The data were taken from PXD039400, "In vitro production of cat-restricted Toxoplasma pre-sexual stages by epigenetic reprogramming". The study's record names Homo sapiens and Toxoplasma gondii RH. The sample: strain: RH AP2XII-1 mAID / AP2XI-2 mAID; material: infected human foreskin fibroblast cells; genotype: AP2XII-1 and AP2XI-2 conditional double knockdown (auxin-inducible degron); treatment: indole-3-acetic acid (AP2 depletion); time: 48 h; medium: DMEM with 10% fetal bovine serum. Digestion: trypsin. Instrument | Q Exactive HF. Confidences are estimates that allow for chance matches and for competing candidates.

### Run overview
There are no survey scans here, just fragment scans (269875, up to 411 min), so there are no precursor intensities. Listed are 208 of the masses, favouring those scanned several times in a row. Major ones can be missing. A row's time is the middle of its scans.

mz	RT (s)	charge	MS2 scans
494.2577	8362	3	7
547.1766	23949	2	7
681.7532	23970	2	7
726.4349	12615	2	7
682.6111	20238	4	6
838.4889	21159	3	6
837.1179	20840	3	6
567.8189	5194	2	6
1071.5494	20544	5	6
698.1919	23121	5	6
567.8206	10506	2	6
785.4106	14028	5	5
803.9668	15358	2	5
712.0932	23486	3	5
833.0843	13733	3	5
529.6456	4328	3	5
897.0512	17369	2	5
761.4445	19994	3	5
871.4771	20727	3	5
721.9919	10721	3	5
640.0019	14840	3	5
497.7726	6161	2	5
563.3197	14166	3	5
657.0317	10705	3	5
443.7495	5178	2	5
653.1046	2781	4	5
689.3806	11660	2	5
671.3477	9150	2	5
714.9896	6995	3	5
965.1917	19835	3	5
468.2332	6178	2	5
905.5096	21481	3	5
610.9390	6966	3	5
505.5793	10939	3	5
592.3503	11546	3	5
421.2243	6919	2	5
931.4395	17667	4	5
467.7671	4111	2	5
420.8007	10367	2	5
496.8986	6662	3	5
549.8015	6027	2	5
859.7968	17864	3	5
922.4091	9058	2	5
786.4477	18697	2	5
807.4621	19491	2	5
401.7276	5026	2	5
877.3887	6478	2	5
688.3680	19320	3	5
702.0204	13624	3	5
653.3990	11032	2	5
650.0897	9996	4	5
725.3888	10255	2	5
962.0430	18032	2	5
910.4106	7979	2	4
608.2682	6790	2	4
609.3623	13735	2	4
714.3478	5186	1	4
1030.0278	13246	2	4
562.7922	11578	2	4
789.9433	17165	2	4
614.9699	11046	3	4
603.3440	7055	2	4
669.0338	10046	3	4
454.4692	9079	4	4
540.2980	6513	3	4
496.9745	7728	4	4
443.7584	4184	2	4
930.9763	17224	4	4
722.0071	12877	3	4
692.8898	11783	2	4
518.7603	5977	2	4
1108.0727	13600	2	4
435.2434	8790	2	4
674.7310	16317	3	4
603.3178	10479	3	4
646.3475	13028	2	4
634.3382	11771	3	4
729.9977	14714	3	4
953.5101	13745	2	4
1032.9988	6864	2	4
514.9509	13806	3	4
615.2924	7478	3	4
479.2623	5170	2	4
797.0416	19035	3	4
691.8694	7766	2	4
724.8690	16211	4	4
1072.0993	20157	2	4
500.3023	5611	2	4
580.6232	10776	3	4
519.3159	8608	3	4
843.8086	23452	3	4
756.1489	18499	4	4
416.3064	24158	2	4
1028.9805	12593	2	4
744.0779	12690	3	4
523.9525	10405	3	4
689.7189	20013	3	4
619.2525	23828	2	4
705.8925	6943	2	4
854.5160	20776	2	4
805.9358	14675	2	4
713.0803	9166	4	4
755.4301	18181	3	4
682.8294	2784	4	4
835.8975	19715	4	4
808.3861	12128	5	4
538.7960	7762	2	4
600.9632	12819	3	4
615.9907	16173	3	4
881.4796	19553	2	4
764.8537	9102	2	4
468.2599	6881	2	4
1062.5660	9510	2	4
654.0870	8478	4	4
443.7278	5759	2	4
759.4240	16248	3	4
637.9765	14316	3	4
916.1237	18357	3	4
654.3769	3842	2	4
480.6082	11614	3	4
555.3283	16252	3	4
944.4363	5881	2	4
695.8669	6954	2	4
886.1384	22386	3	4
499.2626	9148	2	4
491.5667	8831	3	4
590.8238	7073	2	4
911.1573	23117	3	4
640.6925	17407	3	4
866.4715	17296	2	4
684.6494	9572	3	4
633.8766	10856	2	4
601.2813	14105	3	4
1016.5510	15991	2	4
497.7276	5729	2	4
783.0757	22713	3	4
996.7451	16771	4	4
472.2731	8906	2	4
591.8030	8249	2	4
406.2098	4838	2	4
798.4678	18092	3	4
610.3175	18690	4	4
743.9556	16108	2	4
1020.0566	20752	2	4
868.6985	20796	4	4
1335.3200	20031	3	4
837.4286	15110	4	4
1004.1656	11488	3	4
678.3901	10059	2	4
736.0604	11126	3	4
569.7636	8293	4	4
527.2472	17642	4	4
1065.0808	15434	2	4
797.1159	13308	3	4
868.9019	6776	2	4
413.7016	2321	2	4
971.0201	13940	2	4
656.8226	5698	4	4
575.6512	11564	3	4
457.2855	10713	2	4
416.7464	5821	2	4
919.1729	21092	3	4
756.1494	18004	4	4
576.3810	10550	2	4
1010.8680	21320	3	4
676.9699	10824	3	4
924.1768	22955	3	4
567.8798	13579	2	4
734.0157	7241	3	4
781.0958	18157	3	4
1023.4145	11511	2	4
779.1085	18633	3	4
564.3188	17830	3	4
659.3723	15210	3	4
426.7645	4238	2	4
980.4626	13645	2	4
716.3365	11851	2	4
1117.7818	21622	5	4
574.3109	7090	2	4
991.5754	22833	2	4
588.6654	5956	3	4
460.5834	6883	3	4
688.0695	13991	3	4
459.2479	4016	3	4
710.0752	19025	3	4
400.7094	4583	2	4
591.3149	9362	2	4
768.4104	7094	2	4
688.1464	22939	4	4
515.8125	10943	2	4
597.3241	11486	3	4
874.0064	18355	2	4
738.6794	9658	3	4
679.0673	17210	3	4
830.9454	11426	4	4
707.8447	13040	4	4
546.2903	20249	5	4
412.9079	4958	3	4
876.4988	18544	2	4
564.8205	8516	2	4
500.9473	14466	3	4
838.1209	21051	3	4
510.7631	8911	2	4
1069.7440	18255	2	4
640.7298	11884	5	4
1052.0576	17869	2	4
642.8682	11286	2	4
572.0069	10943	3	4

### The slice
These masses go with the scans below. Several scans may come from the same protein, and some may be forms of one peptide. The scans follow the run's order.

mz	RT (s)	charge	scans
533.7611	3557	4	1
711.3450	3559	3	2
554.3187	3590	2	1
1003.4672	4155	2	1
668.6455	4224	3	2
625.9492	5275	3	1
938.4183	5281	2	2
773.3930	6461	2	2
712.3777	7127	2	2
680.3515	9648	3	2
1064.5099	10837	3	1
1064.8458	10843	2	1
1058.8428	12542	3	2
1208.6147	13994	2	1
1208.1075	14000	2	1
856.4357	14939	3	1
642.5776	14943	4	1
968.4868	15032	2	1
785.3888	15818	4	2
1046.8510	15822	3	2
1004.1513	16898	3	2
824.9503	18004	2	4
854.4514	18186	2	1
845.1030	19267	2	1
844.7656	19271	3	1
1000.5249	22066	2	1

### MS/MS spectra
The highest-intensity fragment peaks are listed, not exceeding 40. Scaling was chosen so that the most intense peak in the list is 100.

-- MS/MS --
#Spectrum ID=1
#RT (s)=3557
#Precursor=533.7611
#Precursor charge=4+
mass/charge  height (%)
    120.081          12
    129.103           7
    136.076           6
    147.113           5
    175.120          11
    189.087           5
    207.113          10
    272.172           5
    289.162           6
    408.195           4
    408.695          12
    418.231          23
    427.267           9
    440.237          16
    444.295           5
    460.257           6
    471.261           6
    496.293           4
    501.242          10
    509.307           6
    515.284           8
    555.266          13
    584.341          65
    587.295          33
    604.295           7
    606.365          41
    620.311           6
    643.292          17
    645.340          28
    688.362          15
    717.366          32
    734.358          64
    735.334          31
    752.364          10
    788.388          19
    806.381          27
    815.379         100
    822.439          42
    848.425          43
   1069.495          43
Best candidate: KAQVC(cam)FLSESC(cam)SEPAYKK (prob. 99%)
Source protein: 40S ribosomal protein S12 (BN1205_044050, B9Q056, Toxoplasma gondii)
Fragment assignments:
| m/z | ion |
|---|---|
| 147.11 | y(1) |
| 509.31 | y(4) |
| 606.37 | y(5) |
| 822.44 | y(7) |
| 1069.50 | y(9) |
| 643.29 | y(11)++ |
| 427.27 | b(4) |
| 587.30 | b(5) |
| 734.36 | b(6) |
| 129.10 | y(1)-H2O |
| 460.26 | PAYK internal |
| 120.08 | imm. F |
| 136.08 | imm. Y |

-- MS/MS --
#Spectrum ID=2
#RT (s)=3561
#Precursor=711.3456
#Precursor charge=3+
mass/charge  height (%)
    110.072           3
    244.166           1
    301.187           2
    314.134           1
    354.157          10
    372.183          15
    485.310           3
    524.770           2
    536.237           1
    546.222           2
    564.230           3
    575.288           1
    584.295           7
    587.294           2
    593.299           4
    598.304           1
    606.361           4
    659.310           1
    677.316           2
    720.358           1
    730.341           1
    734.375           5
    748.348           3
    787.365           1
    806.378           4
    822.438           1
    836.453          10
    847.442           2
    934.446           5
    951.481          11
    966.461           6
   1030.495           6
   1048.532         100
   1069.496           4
Same neutral mass as scan 1, in a different charge state and at about the same time. Recurring here: that scan's b(5), b(6), y(5), y(7) and y(9).
Best candidate: KAQVC(cam)FLSESC(cam)SEPAYKK (prob. 90%)
Source protein: 40S ribosomal protein S12 (BN1205_044050, B9Q056, Toxoplasma gondii)
Fragment assignments:
| m/z | ion |
|---|---|
| 606.36 | y(5) |
| 822.44 | y(7) |
| 1069.50 | y(9) |
| 587.29 | b(5) |
| 734.38 | b(6) |
| 847.44 | b(7) |

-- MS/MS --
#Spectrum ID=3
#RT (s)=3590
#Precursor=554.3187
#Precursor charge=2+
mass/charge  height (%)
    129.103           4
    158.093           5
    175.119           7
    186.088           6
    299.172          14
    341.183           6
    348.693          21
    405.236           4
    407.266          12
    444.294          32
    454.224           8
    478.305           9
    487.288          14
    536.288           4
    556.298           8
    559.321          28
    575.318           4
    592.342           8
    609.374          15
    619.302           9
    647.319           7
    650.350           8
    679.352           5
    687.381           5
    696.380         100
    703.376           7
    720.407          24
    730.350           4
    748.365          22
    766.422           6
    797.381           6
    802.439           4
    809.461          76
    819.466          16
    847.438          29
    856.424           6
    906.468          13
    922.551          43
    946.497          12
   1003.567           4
Best candidate: NALIHDGLVR (prob. 99%)
Source protein: 40S ribosomal protein S12 (BN1205_044050, B9Q056, Toxoplasma gondii)
Fragment assignments:
| m/z | ion |
|---|---|
| 175.12 | y(1) |
| 444.29 | y(4) |
| 559.32 | y(5) |
| 696.38 | y(6) |
| 348.69 | y(6)++ |
| 809.46 | y(7) |
| 405.24 | y(7)++ |
| 922.55 | y(8) |
| 186.09 | b(2) |
| 299.17 | b(3) |
| 679.35 | y(6)-NH3 |
| 647.32 | b(6)-NH3 |
| 158.09 | a(2) |

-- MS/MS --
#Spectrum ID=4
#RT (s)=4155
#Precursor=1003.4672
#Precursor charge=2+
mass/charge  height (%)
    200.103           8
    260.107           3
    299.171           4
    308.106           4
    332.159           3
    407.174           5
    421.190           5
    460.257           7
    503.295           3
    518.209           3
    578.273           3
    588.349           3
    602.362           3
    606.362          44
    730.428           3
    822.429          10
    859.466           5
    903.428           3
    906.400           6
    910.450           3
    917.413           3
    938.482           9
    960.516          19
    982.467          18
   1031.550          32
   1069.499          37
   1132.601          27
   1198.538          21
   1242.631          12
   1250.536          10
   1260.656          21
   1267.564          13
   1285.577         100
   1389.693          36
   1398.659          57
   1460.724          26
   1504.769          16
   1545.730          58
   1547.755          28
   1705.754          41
Best candidate: AQVC(cam)FLSESC(cam)SEPAYKK picked at isotope +2 (prob. 99%)
Source protein: 40S ribosomal protein S12 (BN1205_044050, B9Q056, Toxoplasma gondii)
Fragment assignments:
| m/z | ion |
|---|---|
| 606.36 | y(5) |
| 822.43 | y(7) |
| 982.47 | y(8) |
| 1069.50 | y(9) |
| 1198.54 | y(10) |
| 1285.58 | y(11) |
| 1398.66 | y(12) |
| 1545.73 | y(13) |
| 1705.75 | y(14) |
| 200.10 | b(2) |
| 299.17 | b(3) |
| 1267.56 | y(11)-H2O |
| 917.41 | b(8)-H2O |
| 260.11 | VC(cam) internal |
| 308.11 | C(cam)F internal |
| 332.16 | PAY internal |
| 407.17 | VC(cam)F internal |
| 421.19 | C(cam)FL internal |
| 460.26 | PAYK internal |

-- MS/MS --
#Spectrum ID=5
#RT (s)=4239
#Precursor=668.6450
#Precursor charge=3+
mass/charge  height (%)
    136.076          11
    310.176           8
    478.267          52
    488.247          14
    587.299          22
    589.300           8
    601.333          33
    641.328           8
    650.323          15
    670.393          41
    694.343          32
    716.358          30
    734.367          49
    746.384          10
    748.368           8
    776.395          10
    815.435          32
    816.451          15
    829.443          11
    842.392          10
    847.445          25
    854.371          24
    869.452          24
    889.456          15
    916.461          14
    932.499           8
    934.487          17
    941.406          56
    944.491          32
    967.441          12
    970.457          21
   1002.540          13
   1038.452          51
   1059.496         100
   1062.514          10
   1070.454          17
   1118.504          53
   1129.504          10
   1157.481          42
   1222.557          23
Relative to scan 2, the neutral mass is about 128.10 Da lighter. Recurring here: that scan's b(5), b(6) and b(7). Shifted by that mass: scan 2's y(5) to 478.27 (y(4) here), y(7) to 694.34 (y(6) here), y(9) to 941.41 (y(8) here).
Best candidate: KAQVC(cam)FLSESC(cam)SEPAYK (prob. 99%)
Source protein: 40S ribosomal protein S12 (BN1205_044050, B9Q056, Toxoplasma gondii)
Fragment assignments:
| m/z | ion |
|---|---|
| 310.18 | y(2) |
| 478.27 | y(4) |
| 694.34 | y(6) |
| 854.37 | y(7) |
| 941.41 | y(8) |
| 1070.45 | y(9) |
| 1157.48 | y(10) |
| 587.30 | b(5) |
| 734.37 | b(6) |
| 847.45 | b(7) |
| 934.49 | b(8) |
| 589.30 | y(5)-H2O |
| 716.36 | b(6)-H2O |
| 829.44 | b(7)-H2O |
| 136.08 | imm. Y |

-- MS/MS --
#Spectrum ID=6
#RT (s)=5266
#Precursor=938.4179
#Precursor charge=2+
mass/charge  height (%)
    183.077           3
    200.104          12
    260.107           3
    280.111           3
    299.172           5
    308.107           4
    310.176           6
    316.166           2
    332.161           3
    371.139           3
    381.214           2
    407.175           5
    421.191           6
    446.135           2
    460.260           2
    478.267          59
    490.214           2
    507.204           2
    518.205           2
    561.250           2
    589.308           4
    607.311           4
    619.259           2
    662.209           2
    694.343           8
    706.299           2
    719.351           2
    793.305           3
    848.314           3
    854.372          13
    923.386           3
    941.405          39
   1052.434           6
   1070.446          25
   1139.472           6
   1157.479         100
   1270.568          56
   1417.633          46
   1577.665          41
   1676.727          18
Against scan 5, this peptide measures about 128.09 Da lighter. Recurring here: scan 5's y(2), y(4), y(6), y(7), y(8), y(9) and y(10). Moved by the same mass: scan 5's b(7) to 719.35 (b(6) here).
Best candidate: AQVC(cam)FLSESC(cam)SEPAYK (prob. 99%)
Source protein: 40S ribosomal protein S12 (BN1205_044050, B9Q056, Toxoplasma gondii)
Fragment assignments:
| m/z | ion |
|---|---|
| 310.18 | y(2) |
| 381.21 | y(3) |
| 478.27 | y(4) |
| 607.31 | y(5) |
| 694.34 | y(6) |
| 854.37 | y(7) |
| 941.41 | y(8) |
| 1070.45 | y(9) |
| 1157.48 | y(10) |
| 1270.57 | y(11) |
| 1417.63 | y(12) |
| 1577.67 | y(13) |
| 1676.73 | y(14) |
| 200.10 | b(2) |
| 299.17 | b(3) |
| 719.35 | b(6) |
| 923.39 | y(8)-H2O |
| 1052.43 | y(9)-H2O |
| 1139.47 | y(10)-H2O |
| 183.08 | b(2)-NH3 |
| 260.11 | VC(cam) internal |
| 280.11 | C(cam)F-CO internal |
| 308.11 | C(cam)F internal |
| 332.16 | PAY internal |
| 407.18 | VC(cam)F internal |
| 421.19 | C(cam)FL internal |

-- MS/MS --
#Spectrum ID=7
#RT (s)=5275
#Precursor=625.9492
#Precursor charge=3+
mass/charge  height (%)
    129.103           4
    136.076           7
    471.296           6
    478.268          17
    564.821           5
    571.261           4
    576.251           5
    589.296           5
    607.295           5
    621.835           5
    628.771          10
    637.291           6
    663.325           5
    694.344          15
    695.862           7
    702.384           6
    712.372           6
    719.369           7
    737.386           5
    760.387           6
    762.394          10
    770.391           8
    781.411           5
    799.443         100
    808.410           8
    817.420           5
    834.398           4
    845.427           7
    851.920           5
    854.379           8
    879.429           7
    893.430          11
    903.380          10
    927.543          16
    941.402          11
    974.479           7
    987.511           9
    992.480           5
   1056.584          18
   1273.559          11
The same neutral mass as scan 6, in a different charge state and at about the same time. The peaks in common include scan 6's y(4), y(6), y(7) and y(8).
Best candidate: AQVC(cam)FLSESC(cam)SEPAYK (prob. 90%)
Source protein: 40S ribosomal protein S12 (BN1205_044050, B9Q056, Toxoplasma gondii)
Fragment assignments:
| m/z | ion |
|---|---|
| 478.27 | y(4) |
| 694.34 | y(6) |
| 854.38 | y(7) |
| 941.40 | y(8) |
| 719.37 | b(6) |
| 129.10 | y(1)-H2O |
| 589.30 | y(5)-H2O |
| 136.08 | imm. Y |

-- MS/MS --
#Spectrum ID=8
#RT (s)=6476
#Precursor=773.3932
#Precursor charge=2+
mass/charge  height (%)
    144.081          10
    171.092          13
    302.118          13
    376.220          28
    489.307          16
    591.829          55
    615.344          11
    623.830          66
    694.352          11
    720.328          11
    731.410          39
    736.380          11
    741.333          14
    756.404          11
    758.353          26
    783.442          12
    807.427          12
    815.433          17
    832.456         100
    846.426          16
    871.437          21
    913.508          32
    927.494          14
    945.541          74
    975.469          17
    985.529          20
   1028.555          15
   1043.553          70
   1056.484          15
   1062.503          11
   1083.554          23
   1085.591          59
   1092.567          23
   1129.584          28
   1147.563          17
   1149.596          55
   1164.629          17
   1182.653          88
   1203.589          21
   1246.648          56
Best candidate: MAPPVRYC(cam)IPGER (prob. 20%); alternatively M(ox)ARAAAGPEGGAASRR picked at isotope +1 (prob. 10%); alternatively something else (prob. 70%)
Source protein: Exosome complex component CSL4 (EXOSC1, Q9Y3B2, Homo sapiens), if the peptide is right
Fragment assignments under the best match:
| m/z | ion |
|---|---|
| 1149.60 | y(9) |
| 1246.65 | y(10) |
| 623.83 | y(10)++ |
| 815.43 | b(7) |
| 975.47 | b(8) |

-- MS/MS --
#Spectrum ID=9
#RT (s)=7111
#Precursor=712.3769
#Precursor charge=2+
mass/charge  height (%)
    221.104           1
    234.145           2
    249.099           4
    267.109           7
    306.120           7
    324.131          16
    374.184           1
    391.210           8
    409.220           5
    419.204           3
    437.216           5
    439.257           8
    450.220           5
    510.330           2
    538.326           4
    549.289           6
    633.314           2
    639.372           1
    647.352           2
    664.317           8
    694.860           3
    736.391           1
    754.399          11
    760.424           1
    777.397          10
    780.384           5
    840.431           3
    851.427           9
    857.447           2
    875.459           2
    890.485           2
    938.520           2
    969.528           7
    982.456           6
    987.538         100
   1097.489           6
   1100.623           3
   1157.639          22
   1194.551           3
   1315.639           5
Best candidate: EHGIPLLDVTDSK (prob. 99%)
Source protein: 40S ribosomal protein S12 (BN1205_044050, B9Q056, Toxoplasma gondii)
Fragment assignments:
| m/z | ion |
|---|---|
| 234.15 | y(2) |
| 450.22 | y(4) |
| 549.29 | y(5) |
| 664.32 | y(6) |
| 777.40 | y(7) |
| 890.49 | y(8) |
| 987.54 | y(9) |
| 1100.62 | y(10) |
| 1157.64 | y(11) |
| 267.11 | b(2) |
| 324.13 | b(3) |
| 437.22 | b(4) |
| 647.35 | b(6) |
| 875.46 | b(8) |
| 969.53 | y(9)-H2O |
| 249.10 | b(2)-H2O |
| 306.12 | b(3)-H2O |
| 419.20 | b(4)-H2O |
| 857.45 | b(8)-H2O |
| 409.22 | a(4) |
| 439.26 | PLLD internal |
| 538.33 | PLLDV internal |
| 639.37 | PLLDVT internal |

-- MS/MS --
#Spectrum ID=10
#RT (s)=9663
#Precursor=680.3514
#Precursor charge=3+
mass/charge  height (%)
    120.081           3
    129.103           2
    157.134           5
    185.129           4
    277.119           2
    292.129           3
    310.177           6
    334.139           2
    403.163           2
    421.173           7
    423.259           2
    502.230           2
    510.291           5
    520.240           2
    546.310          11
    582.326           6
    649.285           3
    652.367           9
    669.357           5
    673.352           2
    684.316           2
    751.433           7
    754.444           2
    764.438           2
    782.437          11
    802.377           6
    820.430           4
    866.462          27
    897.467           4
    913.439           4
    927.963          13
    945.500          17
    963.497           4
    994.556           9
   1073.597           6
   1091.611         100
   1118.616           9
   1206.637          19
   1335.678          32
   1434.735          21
Best candidate: LASGFEVEDPKDVAASLYK (prob. 99%)
Source protein: Heat shock protein 90, putative (BN1205_104350, B9QJS4, Toxoplasma gondii)
Fragment assignments:
| m/z | ion |
|---|---|
| 310.18 | y(2) |
| 423.26 | y(3) |
| 510.29 | y(4) |
| 652.37 | y(6) |
| 751.43 | y(7) |
| 866.46 | y(8) |
| 994.56 | y(9) |
| 1091.61 | y(10) |
| 546.31 | y(10)++ |
| 1206.64 | y(11) |
| 1335.68 | y(12) |
| 1434.74 | y(13) |
| 927.96 | y(17)++ |
| 185.13 | b(2) |
| 129.10 | y(1)-H2O |
| 1073.60 | y(10)-H2O |
| 157.13 | a(2) |
| 277.12 | FE internal |
| 292.13 | SGF internal |
| 334.14 | GFE internal |
| 421.17 | SGFE internal |
| 582.33 | PKDVAA internal |
| 120.08 | imm. F |

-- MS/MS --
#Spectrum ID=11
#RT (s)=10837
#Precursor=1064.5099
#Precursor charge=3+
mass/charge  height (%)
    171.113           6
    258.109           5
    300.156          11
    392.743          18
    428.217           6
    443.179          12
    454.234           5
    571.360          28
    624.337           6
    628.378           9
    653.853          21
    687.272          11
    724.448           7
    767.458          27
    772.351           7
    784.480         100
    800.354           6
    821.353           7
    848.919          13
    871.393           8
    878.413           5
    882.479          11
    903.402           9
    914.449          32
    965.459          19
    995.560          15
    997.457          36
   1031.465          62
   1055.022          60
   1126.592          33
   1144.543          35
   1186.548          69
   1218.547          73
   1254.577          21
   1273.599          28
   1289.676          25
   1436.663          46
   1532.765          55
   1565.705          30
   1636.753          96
Best candidate: AVAADLTLPTDEPM(ox)IAEYELPREEEDEK picked at isotope +1 (prob. 90%)
Source protein: Heat shock protein 90, putative (BN1205_104350, B9QJS4, Toxoplasma gondii)
Fragment assignments:
| m/z | ion |
|---|---|
| 1031.47 | y(8) |
| 1144.54 | y(9) |
| 1273.60 | y(10) |
| 1436.66 | y(11) |
| 1565.71 | y(12) |
| 1636.75 | y(13) |
| 997.46 | y(16)++ |
| 1218.55 | y(20)++ |
| 171.11 | b(2) |
| 428.22 | b(5) |
| 965.46 | y(16)-CH4SO++ |
| 1186.55 | y(20)-CH4SO++ |
| 624.34 | b(7)-H2O |
| 258.11 | AAD internal |
| 300.16 | ADL internal |
| 443.18 | PTDE internal |
| 687.27 | PTDEPM(ox) internal |

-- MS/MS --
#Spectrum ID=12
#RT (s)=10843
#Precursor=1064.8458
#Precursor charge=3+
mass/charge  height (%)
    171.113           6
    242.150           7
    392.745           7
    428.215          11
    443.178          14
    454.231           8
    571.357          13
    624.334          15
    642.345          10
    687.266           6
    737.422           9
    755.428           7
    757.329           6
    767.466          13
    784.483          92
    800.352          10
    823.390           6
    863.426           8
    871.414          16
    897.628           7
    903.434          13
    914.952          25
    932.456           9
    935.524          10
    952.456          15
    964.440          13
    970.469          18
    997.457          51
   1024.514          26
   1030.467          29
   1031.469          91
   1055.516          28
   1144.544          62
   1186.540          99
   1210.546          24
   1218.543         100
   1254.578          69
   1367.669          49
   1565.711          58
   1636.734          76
Best candidate: AVAADLTLPTDEPM(ox)IAEYELPREEEDEK picked at isotope +2 (prob. 90%)
Source protein: Heat shock protein 90, putative (BN1205_104350, B9QJS4, Toxoplasma gondii)
Fragment assignments:
| m/z | ion |
|---|---|
| 1031.47 | y(8) |
| 1144.54 | y(9) |
| 1565.71 | y(12) |
| 1636.73 | y(13) |
| 997.46 | y(16)++ |
| 1218.54 | y(20)++ |
| 171.11 | b(2) |
| 242.15 | b(3) |
| 428.22 | b(5) |
| 642.35 | b(7) |
| 755.43 | b(8) |
| 1186.54 | y(20)-CH4SO++ |
| 624.33 | b(7)-H2O |
| 737.42 | b(8)-H2O |
| 935.52 | b(10)-H2O |
| 443.18 | PTDE internal |
| 687.27 | PTDEPM(ox) internal |

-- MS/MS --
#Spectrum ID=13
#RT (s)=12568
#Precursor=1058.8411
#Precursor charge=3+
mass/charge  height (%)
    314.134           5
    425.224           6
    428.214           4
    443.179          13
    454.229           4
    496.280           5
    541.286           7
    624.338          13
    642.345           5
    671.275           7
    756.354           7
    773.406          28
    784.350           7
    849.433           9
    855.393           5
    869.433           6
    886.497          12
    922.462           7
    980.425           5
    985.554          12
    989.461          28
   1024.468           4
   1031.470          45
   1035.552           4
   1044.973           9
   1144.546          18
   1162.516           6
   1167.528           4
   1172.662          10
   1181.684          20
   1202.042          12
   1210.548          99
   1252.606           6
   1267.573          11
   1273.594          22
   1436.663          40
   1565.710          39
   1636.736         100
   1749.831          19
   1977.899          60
Best candidate: AVAADLTLPTDEPMIAEYELPREEEDEK (prob. 90%)
Source protein: Heat shock protein 90, putative (BN1205_104350, B9QJS4, Toxoplasma gondii)
Fragment assignments:
| m/z | ion |
|---|---|
| 1031.47 | y(8) |
| 1144.55 | y(9) |
| 1273.59 | y(10) |
| 1436.66 | y(11) |
| 1565.71 | y(12) |
| 1636.74 | y(13) |
| 1749.83 | y(14) |
| 1977.90 | y(16) |
| 989.46 | y(16)++ |
| 1210.55 | y(20)++ |
| 428.21 | b(5) |
| 642.35 | b(7) |
| 1044.97 | y(17)-H2O++ |
| 1202.04 | y(20)-NH3++ |
| 624.34 | b(7)-H2O |
| 314.13 | PTD internal |
| 443.18 | PTDE internal |
| 671.28 | PTDEPM internal |

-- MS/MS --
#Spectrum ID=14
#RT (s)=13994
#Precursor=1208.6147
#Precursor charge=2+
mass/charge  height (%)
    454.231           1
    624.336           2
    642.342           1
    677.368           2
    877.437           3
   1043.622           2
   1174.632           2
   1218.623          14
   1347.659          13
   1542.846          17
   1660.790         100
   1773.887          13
Best candidate: AVAADLTLPTDEPMIAEYELPR picked at isotope +1 (prob. 90%)
Source protein: Heat shock protein 90, putative (BN1205_104350, B9QJS4, Toxoplasma gondii)
Fragment assignments:
| m/z | ion |
|---|---|
| 677.37 | y(5) |
| 877.44 | y(7) |
| 1218.62 | y(10) |
| 1347.66 | y(11) |
| 1660.79 | y(14) |
| 1773.89 | y(15) |
| 642.34 | b(7) |
| 624.34 | b(7)-H2O |

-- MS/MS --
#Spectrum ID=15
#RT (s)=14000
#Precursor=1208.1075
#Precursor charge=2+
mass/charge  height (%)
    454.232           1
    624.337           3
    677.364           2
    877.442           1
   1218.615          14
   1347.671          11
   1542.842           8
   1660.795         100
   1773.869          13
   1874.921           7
Compared with scan 13, the neutral mass is about 759.30 Da lighter. Shifted by that mass: that scan's y(11) to 677.36 (y(5) here), y(13) to 877.44 (y(7) here), y(16) to 1218.62 (y(10) here).
Best candidate: AVAADLTLPTDEPMIAEYELPR (prob. 90%)
Source protein: Heat shock protein 90, putative (BN1205_104350, B9QJS4, Toxoplasma gondii)
Fragment assignments:
| m/z | ion |
|---|---|
| 677.36 | y(5) |
| 877.44 | y(7) |
| 1218.62 | y(10) |
| 1347.67 | y(11) |
| 1660.80 | y(14) |
| 1773.87 | y(15) |
| 1874.92 | y(16) |
| 624.34 | b(7)-H2O |

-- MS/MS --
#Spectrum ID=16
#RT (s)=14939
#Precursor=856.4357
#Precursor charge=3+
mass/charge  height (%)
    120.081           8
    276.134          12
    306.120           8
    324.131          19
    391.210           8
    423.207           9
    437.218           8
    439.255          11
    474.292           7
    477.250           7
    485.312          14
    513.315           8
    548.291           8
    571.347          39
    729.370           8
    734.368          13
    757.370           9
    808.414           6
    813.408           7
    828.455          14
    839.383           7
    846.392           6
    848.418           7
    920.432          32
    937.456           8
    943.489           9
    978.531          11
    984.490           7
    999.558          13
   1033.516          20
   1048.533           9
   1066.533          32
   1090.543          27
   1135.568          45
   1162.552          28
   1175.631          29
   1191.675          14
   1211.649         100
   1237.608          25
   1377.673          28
Best candidate: EHGIPLLDVTDSKELGEWAGLC(cam)K (prob. 90%)
Source protein: 40S ribosomal protein S12 (BN1205_044050, B9Q056, Toxoplasma gondii)
Fragment assignments:
| m/z | ion |
|---|---|
| 477.25 | y(4) |
| 548.29 | y(5) |
| 734.37 | y(6) |
| 920.43 | y(8) |
| 1033.52 | y(9) |
| 1162.55 | y(10) |
| 324.13 | b(3) |
| 437.22 | b(4) |
| 846.39 | y(7)-NH3 |
| 423.21 | y(7)-H2O++ |
| 306.12 | b(3)-H2O |
| 439.26 | PLLD internal |

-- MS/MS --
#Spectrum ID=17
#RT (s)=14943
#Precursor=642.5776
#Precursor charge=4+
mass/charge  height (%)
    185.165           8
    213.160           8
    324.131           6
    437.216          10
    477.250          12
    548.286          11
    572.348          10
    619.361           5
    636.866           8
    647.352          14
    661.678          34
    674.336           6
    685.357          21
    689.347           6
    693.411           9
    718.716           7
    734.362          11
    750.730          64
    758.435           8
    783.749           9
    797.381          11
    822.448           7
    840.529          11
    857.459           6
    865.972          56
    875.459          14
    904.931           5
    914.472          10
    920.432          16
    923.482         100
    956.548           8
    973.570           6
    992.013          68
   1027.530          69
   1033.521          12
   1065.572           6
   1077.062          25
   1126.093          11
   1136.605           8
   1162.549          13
The same neutral mass as scan 16, at another charge and at about the same time. Recurring here: that scan's b(3), b(4), y(4), y(5), y(6), y(8), y(9) and y(10).
Best candidate: EHGIPLLDVTDSKELGEWAGLC(cam)K (prob. 99%)
Source protein: 40S ribosomal protein S12 (BN1205_044050, B9Q056, Toxoplasma gondii)
Fragment assignments:
| m/z | ion |
|---|---|
| 477.25 | y(4) |
| 548.29 | y(5) |
| 734.36 | y(6) |
| 920.43 | y(8) |
| 1033.52 | y(9) |
| 1162.55 | y(10) |
| 689.35 | y(12)++ |
| 797.38 | y(14)++ |
| 324.13 | b(3) |
| 437.22 | b(4) |
| 647.35 | b(6) |
| 875.46 | b(8) |
| 857.46 | b(8)-H2O |
| 619.36 | a(6) |

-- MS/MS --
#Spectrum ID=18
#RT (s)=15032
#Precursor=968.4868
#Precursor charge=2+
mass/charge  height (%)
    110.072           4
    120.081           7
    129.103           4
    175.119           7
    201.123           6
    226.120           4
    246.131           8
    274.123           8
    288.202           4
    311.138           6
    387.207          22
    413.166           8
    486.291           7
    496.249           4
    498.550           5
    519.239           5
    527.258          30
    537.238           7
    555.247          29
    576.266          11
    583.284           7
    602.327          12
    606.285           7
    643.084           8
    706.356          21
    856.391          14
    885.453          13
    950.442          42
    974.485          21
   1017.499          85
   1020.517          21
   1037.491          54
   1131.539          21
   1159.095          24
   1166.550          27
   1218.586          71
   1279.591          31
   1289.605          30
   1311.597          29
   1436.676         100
Best candidate: C(cam)LLLFASNPVDESMAIR (prob. 99%)
Source protein: Sec7 domain-containing protein (TGRH88_047860, A0A7J6K206, Toxoplasma gondii)
Fragment assignments:
| m/z | ion |
|---|---|
| 175.12 | y(1) |
| 288.20 | y(2) |
| 706.36 | y(6) |
| 1017.50 | y(9) |
| 1131.54 | y(10) |
| 1218.59 | y(11) |
| 1289.61 | y(12) |
| 1436.68 | y(13) |
| 274.12 | b(2) |
| 387.21 | b(3) |
| 246.13 | a(2) |
| 120.08 | imm. F |

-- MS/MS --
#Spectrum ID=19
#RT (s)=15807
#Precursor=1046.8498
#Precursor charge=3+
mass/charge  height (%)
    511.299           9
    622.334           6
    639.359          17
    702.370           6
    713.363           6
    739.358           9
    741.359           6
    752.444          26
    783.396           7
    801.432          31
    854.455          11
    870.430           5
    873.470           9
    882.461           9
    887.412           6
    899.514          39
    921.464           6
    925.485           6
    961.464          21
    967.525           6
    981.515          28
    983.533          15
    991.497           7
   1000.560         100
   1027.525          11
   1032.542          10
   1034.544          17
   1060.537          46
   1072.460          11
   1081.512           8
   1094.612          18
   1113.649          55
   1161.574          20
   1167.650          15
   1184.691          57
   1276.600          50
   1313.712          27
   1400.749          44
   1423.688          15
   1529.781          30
Best candidate: KVVGASC(cam)VC(cam)VTDFGEESEALTFLQNHIK (prob. 99%)
Source protein: 40S ribosomal protein S12 (BN1205_044050, B9Q056, Toxoplasma gondii)
Fragment assignments:
| m/z | ion |
|---|---|
| 511.30 | y(4) |
| 639.36 | y(5) |
| 752.44 | y(6) |
| 899.51 | y(7) |
| 1000.56 | y(8) |
| 1113.65 | y(9) |
| 1184.69 | y(10) |
| 1313.71 | y(11) |
| 1400.75 | y(12) |
| 1529.78 | y(13) |
| 702.37 | b(7) |
| 801.43 | b(8) |
| 961.46 | b(9) |
| 1060.54 | b(10) |
| 1161.57 | b(11) |
| 1276.60 | b(12) |
| 1423.69 | b(13) |
| 622.33 | y(5)-NH3 |
| 983.53 | y(8)-NH3 |
| 1167.65 | y(10)-NH3 |
| 1032.54 | a(10) |

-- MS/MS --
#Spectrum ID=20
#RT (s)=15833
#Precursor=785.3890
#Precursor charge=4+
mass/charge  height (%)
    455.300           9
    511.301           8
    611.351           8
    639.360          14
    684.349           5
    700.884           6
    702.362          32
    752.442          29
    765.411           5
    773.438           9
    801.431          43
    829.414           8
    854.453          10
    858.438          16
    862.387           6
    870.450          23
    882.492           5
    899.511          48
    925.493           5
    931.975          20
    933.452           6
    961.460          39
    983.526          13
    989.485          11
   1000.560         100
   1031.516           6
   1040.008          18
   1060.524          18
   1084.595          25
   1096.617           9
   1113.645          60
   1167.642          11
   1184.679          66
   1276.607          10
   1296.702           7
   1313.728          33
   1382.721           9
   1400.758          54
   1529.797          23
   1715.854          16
Same neutral mass as scan 19, in a different charge state and at about the same time. Shared peaks include scan 19's y(6), y(7), y(8), y(9), y(10), y(11), y(12) and y(13).
Best candidate: KVVGASC(cam)VC(cam)VTDFGEESEALTFLQNHIK (prob. 99%)
Source protein: 40S ribosomal protein S12 (BN1205_044050, B9Q056, Toxoplasma gondii)
Fragment assignments:
| m/z | ion |
|---|---|
| 511.30 | y(4) |
| 639.36 | y(5) |
| 752.44 | y(6) |
| 899.51 | y(7) |
| 1000.56 | y(8) |
| 1113.65 | y(9) |
| 1184.68 | y(10) |
| 1313.73 | y(11) |
| 1400.76 | y(12) |
| 700.88 | y(12)++ |
| 1529.80 | y(13) |
| 765.41 | y(13)++ |
| 1715.85 | y(15) |
| 858.44 | y(15)++ |
| 931.98 | y(16)++ |
| 989.49 | y(17)++ |
| 1040.01 | y(18)++ |
| 455.30 | b(5) |
| 702.36 | b(7) |
| 801.43 | b(8) |
| 961.46 | b(9) |
| 1060.52 | b(10) |
| 1276.61 | b(12) |
| 882.49 | y(7)-NH3 |
| 983.53 | y(8)-NH3 |
| 1096.62 | y(9)-NH3 |
| 1167.64 | y(10)-NH3 |
| 1296.70 | y(11)-NH3 |
| 684.35 | b(7)-H2O |
| 773.44 | a(8) |

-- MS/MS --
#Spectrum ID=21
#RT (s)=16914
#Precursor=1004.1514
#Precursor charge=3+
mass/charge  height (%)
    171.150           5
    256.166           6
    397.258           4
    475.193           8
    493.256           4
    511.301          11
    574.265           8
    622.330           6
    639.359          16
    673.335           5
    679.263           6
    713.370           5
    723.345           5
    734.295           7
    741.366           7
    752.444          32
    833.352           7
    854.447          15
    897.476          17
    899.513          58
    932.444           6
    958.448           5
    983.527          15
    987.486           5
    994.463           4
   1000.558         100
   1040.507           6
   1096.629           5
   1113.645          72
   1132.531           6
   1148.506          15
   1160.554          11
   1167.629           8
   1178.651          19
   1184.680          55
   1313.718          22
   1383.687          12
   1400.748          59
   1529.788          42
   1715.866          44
Against scan 20, this peptide measures about 128.09 Da lighter. The peaks in common include that scan's y(7), y(8), y(9), y(10), y(11), y(12), y(13) and y(15). Shifted by that mass: scan 20's b(7) to 574.27 (b(6) here), b(8) to 673.34 (b(7) here), b(10) to 932.44 (b(9) here), b(12) to 1148.51 (b(11) here).
Best candidate: VVGASC(cam)VC(cam)VTDFGEESEALTFLQNHIK (prob. 99%)
Source protein: 40S ribosomal protein S12 (BN1205_044050, B9Q056, Toxoplasma gondii)
Fragment assignments:
| m/z | ion |
|---|---|
| 397.26 | y(3) |
| 511.30 | y(4) |
| 639.36 | y(5) |
| 752.44 | y(6) |
| 899.51 | y(7) |
| 1000.56 | y(8) |
| 1113.65 | y(9) |
| 1184.68 | y(10) |
| 1313.72 | y(11) |
| 1400.75 | y(12) |
| 1529.79 | y(13) |
| 1715.87 | y(15) |
| 256.17 | b(3) |
| 574.27 | b(6) |
| 673.34 | b(7) |
| 932.44 | b(9) |
| 1148.51 | b(11) |
| 622.33 | y(5)-NH3 |
| 983.53 | y(8)-NH3 |
| 1096.63 | y(9)-NH3 |
| 1160.55 | y(20)-H2O++ |
| 171.15 | a(2) |
| 493.26 | LQNH internal |

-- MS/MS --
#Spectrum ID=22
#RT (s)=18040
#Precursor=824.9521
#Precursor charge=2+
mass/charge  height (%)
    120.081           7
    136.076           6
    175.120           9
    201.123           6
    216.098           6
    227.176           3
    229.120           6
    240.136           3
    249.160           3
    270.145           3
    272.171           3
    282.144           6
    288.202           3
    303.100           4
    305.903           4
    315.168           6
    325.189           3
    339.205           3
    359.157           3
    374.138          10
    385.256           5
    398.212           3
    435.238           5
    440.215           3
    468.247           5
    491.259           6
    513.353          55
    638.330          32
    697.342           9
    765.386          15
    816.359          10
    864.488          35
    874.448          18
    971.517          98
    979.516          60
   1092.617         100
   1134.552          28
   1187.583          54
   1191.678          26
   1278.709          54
Best candidate: EVAASVLDLLFTQSR (prob. 99%)
Source protein: Sec7 domain-containing protein (TGRH88_047860, A0A7J6K206, Toxoplasma gondii)
Fragment assignments:
| m/z | ion |
|---|---|
| 175.12 | y(1) |
| 491.26 | y(4) |
| 638.33 | y(5) |
| 864.49 | y(7) |
| 979.52 | y(8) |
| 1092.62 | y(9) |
| 1191.68 | y(10) |
| 1278.71 | y(11) |
| 229.12 | b(2) |
| 282.14 | b(3)-H2O |
| 440.22 | b(5)-H2O |
| 201.12 | a(2) |
| 216.10 | QS internal |
| 227.18 | LL internal |
| 120.08 | imm. F |

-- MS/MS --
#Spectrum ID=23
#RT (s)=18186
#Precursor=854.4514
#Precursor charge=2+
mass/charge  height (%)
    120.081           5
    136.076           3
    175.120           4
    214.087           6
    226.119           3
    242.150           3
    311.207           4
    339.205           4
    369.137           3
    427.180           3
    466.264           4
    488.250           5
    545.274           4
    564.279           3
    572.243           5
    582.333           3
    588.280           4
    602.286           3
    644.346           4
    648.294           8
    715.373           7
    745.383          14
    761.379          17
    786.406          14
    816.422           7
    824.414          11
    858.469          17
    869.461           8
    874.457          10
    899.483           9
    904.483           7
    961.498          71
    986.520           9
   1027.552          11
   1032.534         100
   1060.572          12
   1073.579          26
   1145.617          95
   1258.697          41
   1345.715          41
Best candidate: FSGASLLASLLNEETR (prob. 99%)
Source protein: Sec7 domain-containing protein (TGRH88_047860, A0A7J6K206, Toxoplasma gondii)
Fragment assignments:
| m/z | ion |
|---|---|
| 175.12 | y(1) |
| 648.29 | y(5) |
| 761.38 | y(6) |
| 874.46 | y(7) |
| 961.50 | y(8) |
| 1032.53 | y(9) |
| 1145.62 | y(10) |
| 1258.70 | y(11) |
| 1345.72 | y(12) |
| 545.27 | b(6)-H2O |
| 816.42 | b(9)-H2O |
| 120.08 | imm. F |

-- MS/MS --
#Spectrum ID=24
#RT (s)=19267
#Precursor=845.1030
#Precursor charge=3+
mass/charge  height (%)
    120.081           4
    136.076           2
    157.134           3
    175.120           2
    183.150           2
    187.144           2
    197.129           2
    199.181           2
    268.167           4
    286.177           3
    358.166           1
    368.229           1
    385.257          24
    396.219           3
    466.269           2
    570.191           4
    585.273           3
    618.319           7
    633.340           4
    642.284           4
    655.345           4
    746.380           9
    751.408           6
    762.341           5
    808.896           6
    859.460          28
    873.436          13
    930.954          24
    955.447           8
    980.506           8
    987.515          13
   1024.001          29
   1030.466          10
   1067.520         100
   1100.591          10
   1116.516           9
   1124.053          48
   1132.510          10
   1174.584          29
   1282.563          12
Best candidate: ALTLSSVDEDERDVELLFDPLR picked at isotope +1 (prob. 90%)
Source protein: Sec7 domain-containing protein (TGRH88_047860, A0A7J6K206, Toxoplasma gondii)
Fragment assignments:
| m/z | ion |
|---|---|
| 175.12 | y(1) |
| 385.26 | y(3) |
| 751.41 | y(12)++ |
| 873.44 | y(14)++ |
| 930.95 | y(15)++ |
| 1024.00 | y(17)++ |
| 1067.52 | y(18)++ |
| 1124.05 | y(19)++ |
| 1174.58 | y(20)++ |
| 286.18 | b(3) |
| 368.23 | y(3)-NH3 |
| 268.17 | b(3)-H2O |
| 157.13 | a(2) |
| 120.08 | imm. F |

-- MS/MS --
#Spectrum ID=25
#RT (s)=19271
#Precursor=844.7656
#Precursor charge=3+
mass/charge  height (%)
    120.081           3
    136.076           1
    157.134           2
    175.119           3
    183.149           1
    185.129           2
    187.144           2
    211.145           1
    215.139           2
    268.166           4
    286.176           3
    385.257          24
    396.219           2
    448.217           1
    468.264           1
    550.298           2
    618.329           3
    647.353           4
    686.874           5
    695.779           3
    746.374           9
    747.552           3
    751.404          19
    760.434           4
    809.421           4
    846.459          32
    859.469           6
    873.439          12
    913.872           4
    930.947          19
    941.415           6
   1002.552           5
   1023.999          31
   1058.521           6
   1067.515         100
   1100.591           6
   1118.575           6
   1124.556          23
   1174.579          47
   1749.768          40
Best candidate: ALTLSSVDEDERDVELLFDPLR (prob. 99%)
Source protein: Sec7 domain-containing protein (TGRH88_047860, A0A7J6K206, Toxoplasma gondii)
Fragment assignments:
| m/z | ion |
|---|---|
| 175.12 | y(1) |
| 385.26 | y(3) |
| 647.35 | y(5) |
| 760.43 | y(6) |
| 1002.55 | y(8) |
| 686.87 | y(11)++ |
| 751.40 | y(12)++ |
| 873.44 | y(14)++ |
| 930.95 | y(15)++ |
| 1024.00 | y(17)++ |
| 1067.52 | y(18)++ |
| 1174.58 | y(20)++ |
| 185.13 | b(2) |
| 286.18 | b(3) |
| 1058.52 | y(18)-H2O++ |
| 268.17 | b(3)-H2O |
| 157.13 | a(2) |
| 183.15 | PL-CO internal |
| 187.14 | LT-CO internal |
| 211.15 | PL internal |
| 215.14 | LT internal |
| 120.08 | imm. F |

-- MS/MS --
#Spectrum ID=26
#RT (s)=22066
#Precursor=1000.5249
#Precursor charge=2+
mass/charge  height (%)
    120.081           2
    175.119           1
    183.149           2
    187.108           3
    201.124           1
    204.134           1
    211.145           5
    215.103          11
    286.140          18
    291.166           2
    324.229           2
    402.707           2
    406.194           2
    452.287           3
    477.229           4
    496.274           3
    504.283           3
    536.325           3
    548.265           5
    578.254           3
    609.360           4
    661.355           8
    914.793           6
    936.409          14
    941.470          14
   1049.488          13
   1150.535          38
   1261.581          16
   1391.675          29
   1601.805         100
Best candidate: DVALPLLQTLC(cam)DLAADSGK (prob. 99%)
Source protein: Sec7 domain-containing protein (TGRH88_047860, A0A7J6K206, Toxoplasma gondii)
Fragment assignments:
| m/z | ion |
|---|---|
| 204.13 | y(2) |
| 291.17 | y(3) |
| 406.19 | y(4) |
| 477.23 | y(5) |
| 548.27 | y(6) |
| 661.36 | y(7) |
| 936.41 | y(9) |
| 1049.49 | y(10) |
| 1150.54 | y(11) |
| 1391.68 | y(13) |
| 1601.81 | y(15) |
| 215.10 | b(2) |
| 286.14 | b(3) |
| 496.27 | b(5) |
| 609.36 | b(6) |
| 1261.58 | y(12)-NH3 |
| 187.11 | a(2) |
| 183.15 | LP-CO internal |
| 211.15 | LP internal |
| 324.23 | LPL internal |
| 452.29 | PLLQ internal |

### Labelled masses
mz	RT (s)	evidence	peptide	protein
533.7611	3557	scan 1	KAQVC(cam)FLSESC(cam)SEPAYKK	40S ribosomal protein S12 (B9Q056)
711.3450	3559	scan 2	KAQVC(cam)FLSESC(cam)SEPAYKK	40S ribosomal protein S12 (B9Q056)
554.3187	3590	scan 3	NALIHDGLVR	40S ribosomal protein S12 (B9Q056)
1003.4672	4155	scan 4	AQVC(cam)FLSESC(cam)SEPAYKK picked at isotope +2	40S ribosomal protein S12 (B9Q056)
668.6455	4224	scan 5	KAQVC(cam)FLSESC(cam)SEPAYK	40S ribosomal protein S12 (B9Q056)
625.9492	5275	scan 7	AQVC(cam)FLSESC(cam)SEPAYK	40S ribosomal protein S12 (B9Q056)
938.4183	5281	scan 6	AQVC(cam)FLSESC(cam)SEPAYK	40S ribosomal protein S12 (B9Q056)
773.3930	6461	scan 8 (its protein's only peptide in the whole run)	MAPPVRYC(cam)IPGER (only a guess)	EXOSC1, if the peptide is right (rests on one peptide)
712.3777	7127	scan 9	EHGIPLLDVTDSK	40S ribosomal protein S12 (B9Q056)
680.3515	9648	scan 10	LASGFEVEDPKDVAASLYK	Heat shock protein 90, putative (B9QJS4)
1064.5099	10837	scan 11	AVAADLTLPTDEPM(ox)IAEYELPREEEDEK picked at isotope +1	Heat shock protein 90, putative (B9QJS4)
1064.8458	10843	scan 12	AVAADLTLPTDEPM(ox)IAEYELPREEEDEK picked at isotope +2	Heat shock protein 90, putative (B9QJS4)
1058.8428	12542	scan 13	AVAADLTLPTDEPMIAEYELPREEEDEK	Heat shock protein 90, putative (B9QJS4)
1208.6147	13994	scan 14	AVAADLTLPTDEPMIAEYELPR picked at isotope +1	Heat shock protein 90, putative (B9QJS4)
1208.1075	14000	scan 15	AVAADLTLPTDEPMIAEYELPR	Heat shock protein 90, putative (B9QJS4)
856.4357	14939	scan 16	EHGIPLLDVTDSKELGEWAGLC(cam)K	40S ribosomal protein S12 (B9Q056)
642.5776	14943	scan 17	EHGIPLLDVTDSKELGEWAGLC(cam)K	40S ribosomal protein S12 (B9Q056)
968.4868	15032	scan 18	C(cam)LLLFASNPVDESMAIR	Sec7 domain-containing protein (A0A7J6K206)
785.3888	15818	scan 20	KVVGASC(cam)VC(cam)VTDFGEESEALTFLQNHIK	40S ribosomal protein S12 (B9Q056)
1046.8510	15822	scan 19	KVVGASC(cam)VC(cam)VTDFGEESEALTFLQNHIK	40S ribosomal protein S12 (B9Q056)
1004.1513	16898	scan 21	VVGASC(cam)VC(cam)VTDFGEESEALTFLQNHIK	40S ribosomal protein S12 (B9Q056)
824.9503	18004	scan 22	EVAASVLDLLFTQSR	Sec7 domain-containing protein (A0A7J6K206)
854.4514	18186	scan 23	FSGASLLASLLNEETR	Sec7 domain-containing protein (A0A7J6K206)
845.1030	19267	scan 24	ALTLSSVDEDERDVELLFDPLR picked at isotope +1	Sec7 domain-containing protein (A0A7J6K206)
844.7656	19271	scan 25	ALTLSSVDEDERDVELLFDPLR	Sec7 domain-containing protein (A0A7J6K206)
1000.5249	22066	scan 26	DVALPLLQTLC(cam)DLAADSGK	Sec7 domain-containing protein (A0A7J6K206)

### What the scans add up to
- Scans 1, 2, 3, 4, 5, 6, 7, 9, 16, 17, 19, 20 and 21: 9 peptides of 40S ribosomal protein S12 (BN1205_044050, B9Q056, Toxoplasma gondii). These scans cover residues 34-43, 56-73, 81-103 and 112-139 of its 142 residues.
- Scans 10, 11, 12, 13, 14 and 15: 3 peptides of Heat shock protein 90, putative (BN1205_104350, B9QJS4, Toxoplasma gondii). These scans cover residues 769-815 of its 847 residues.
- Scans 18, 22, 23, 24, 25 and 26: 5 peptides of Sec7 domain-containing protein (TGRH88_047860, A0A7J6K206, Toxoplasma gondii). These scans cover residues 245-266, 938-956, 2048-2062, 2334-2350 and 2371-2386 of its 3547 residues.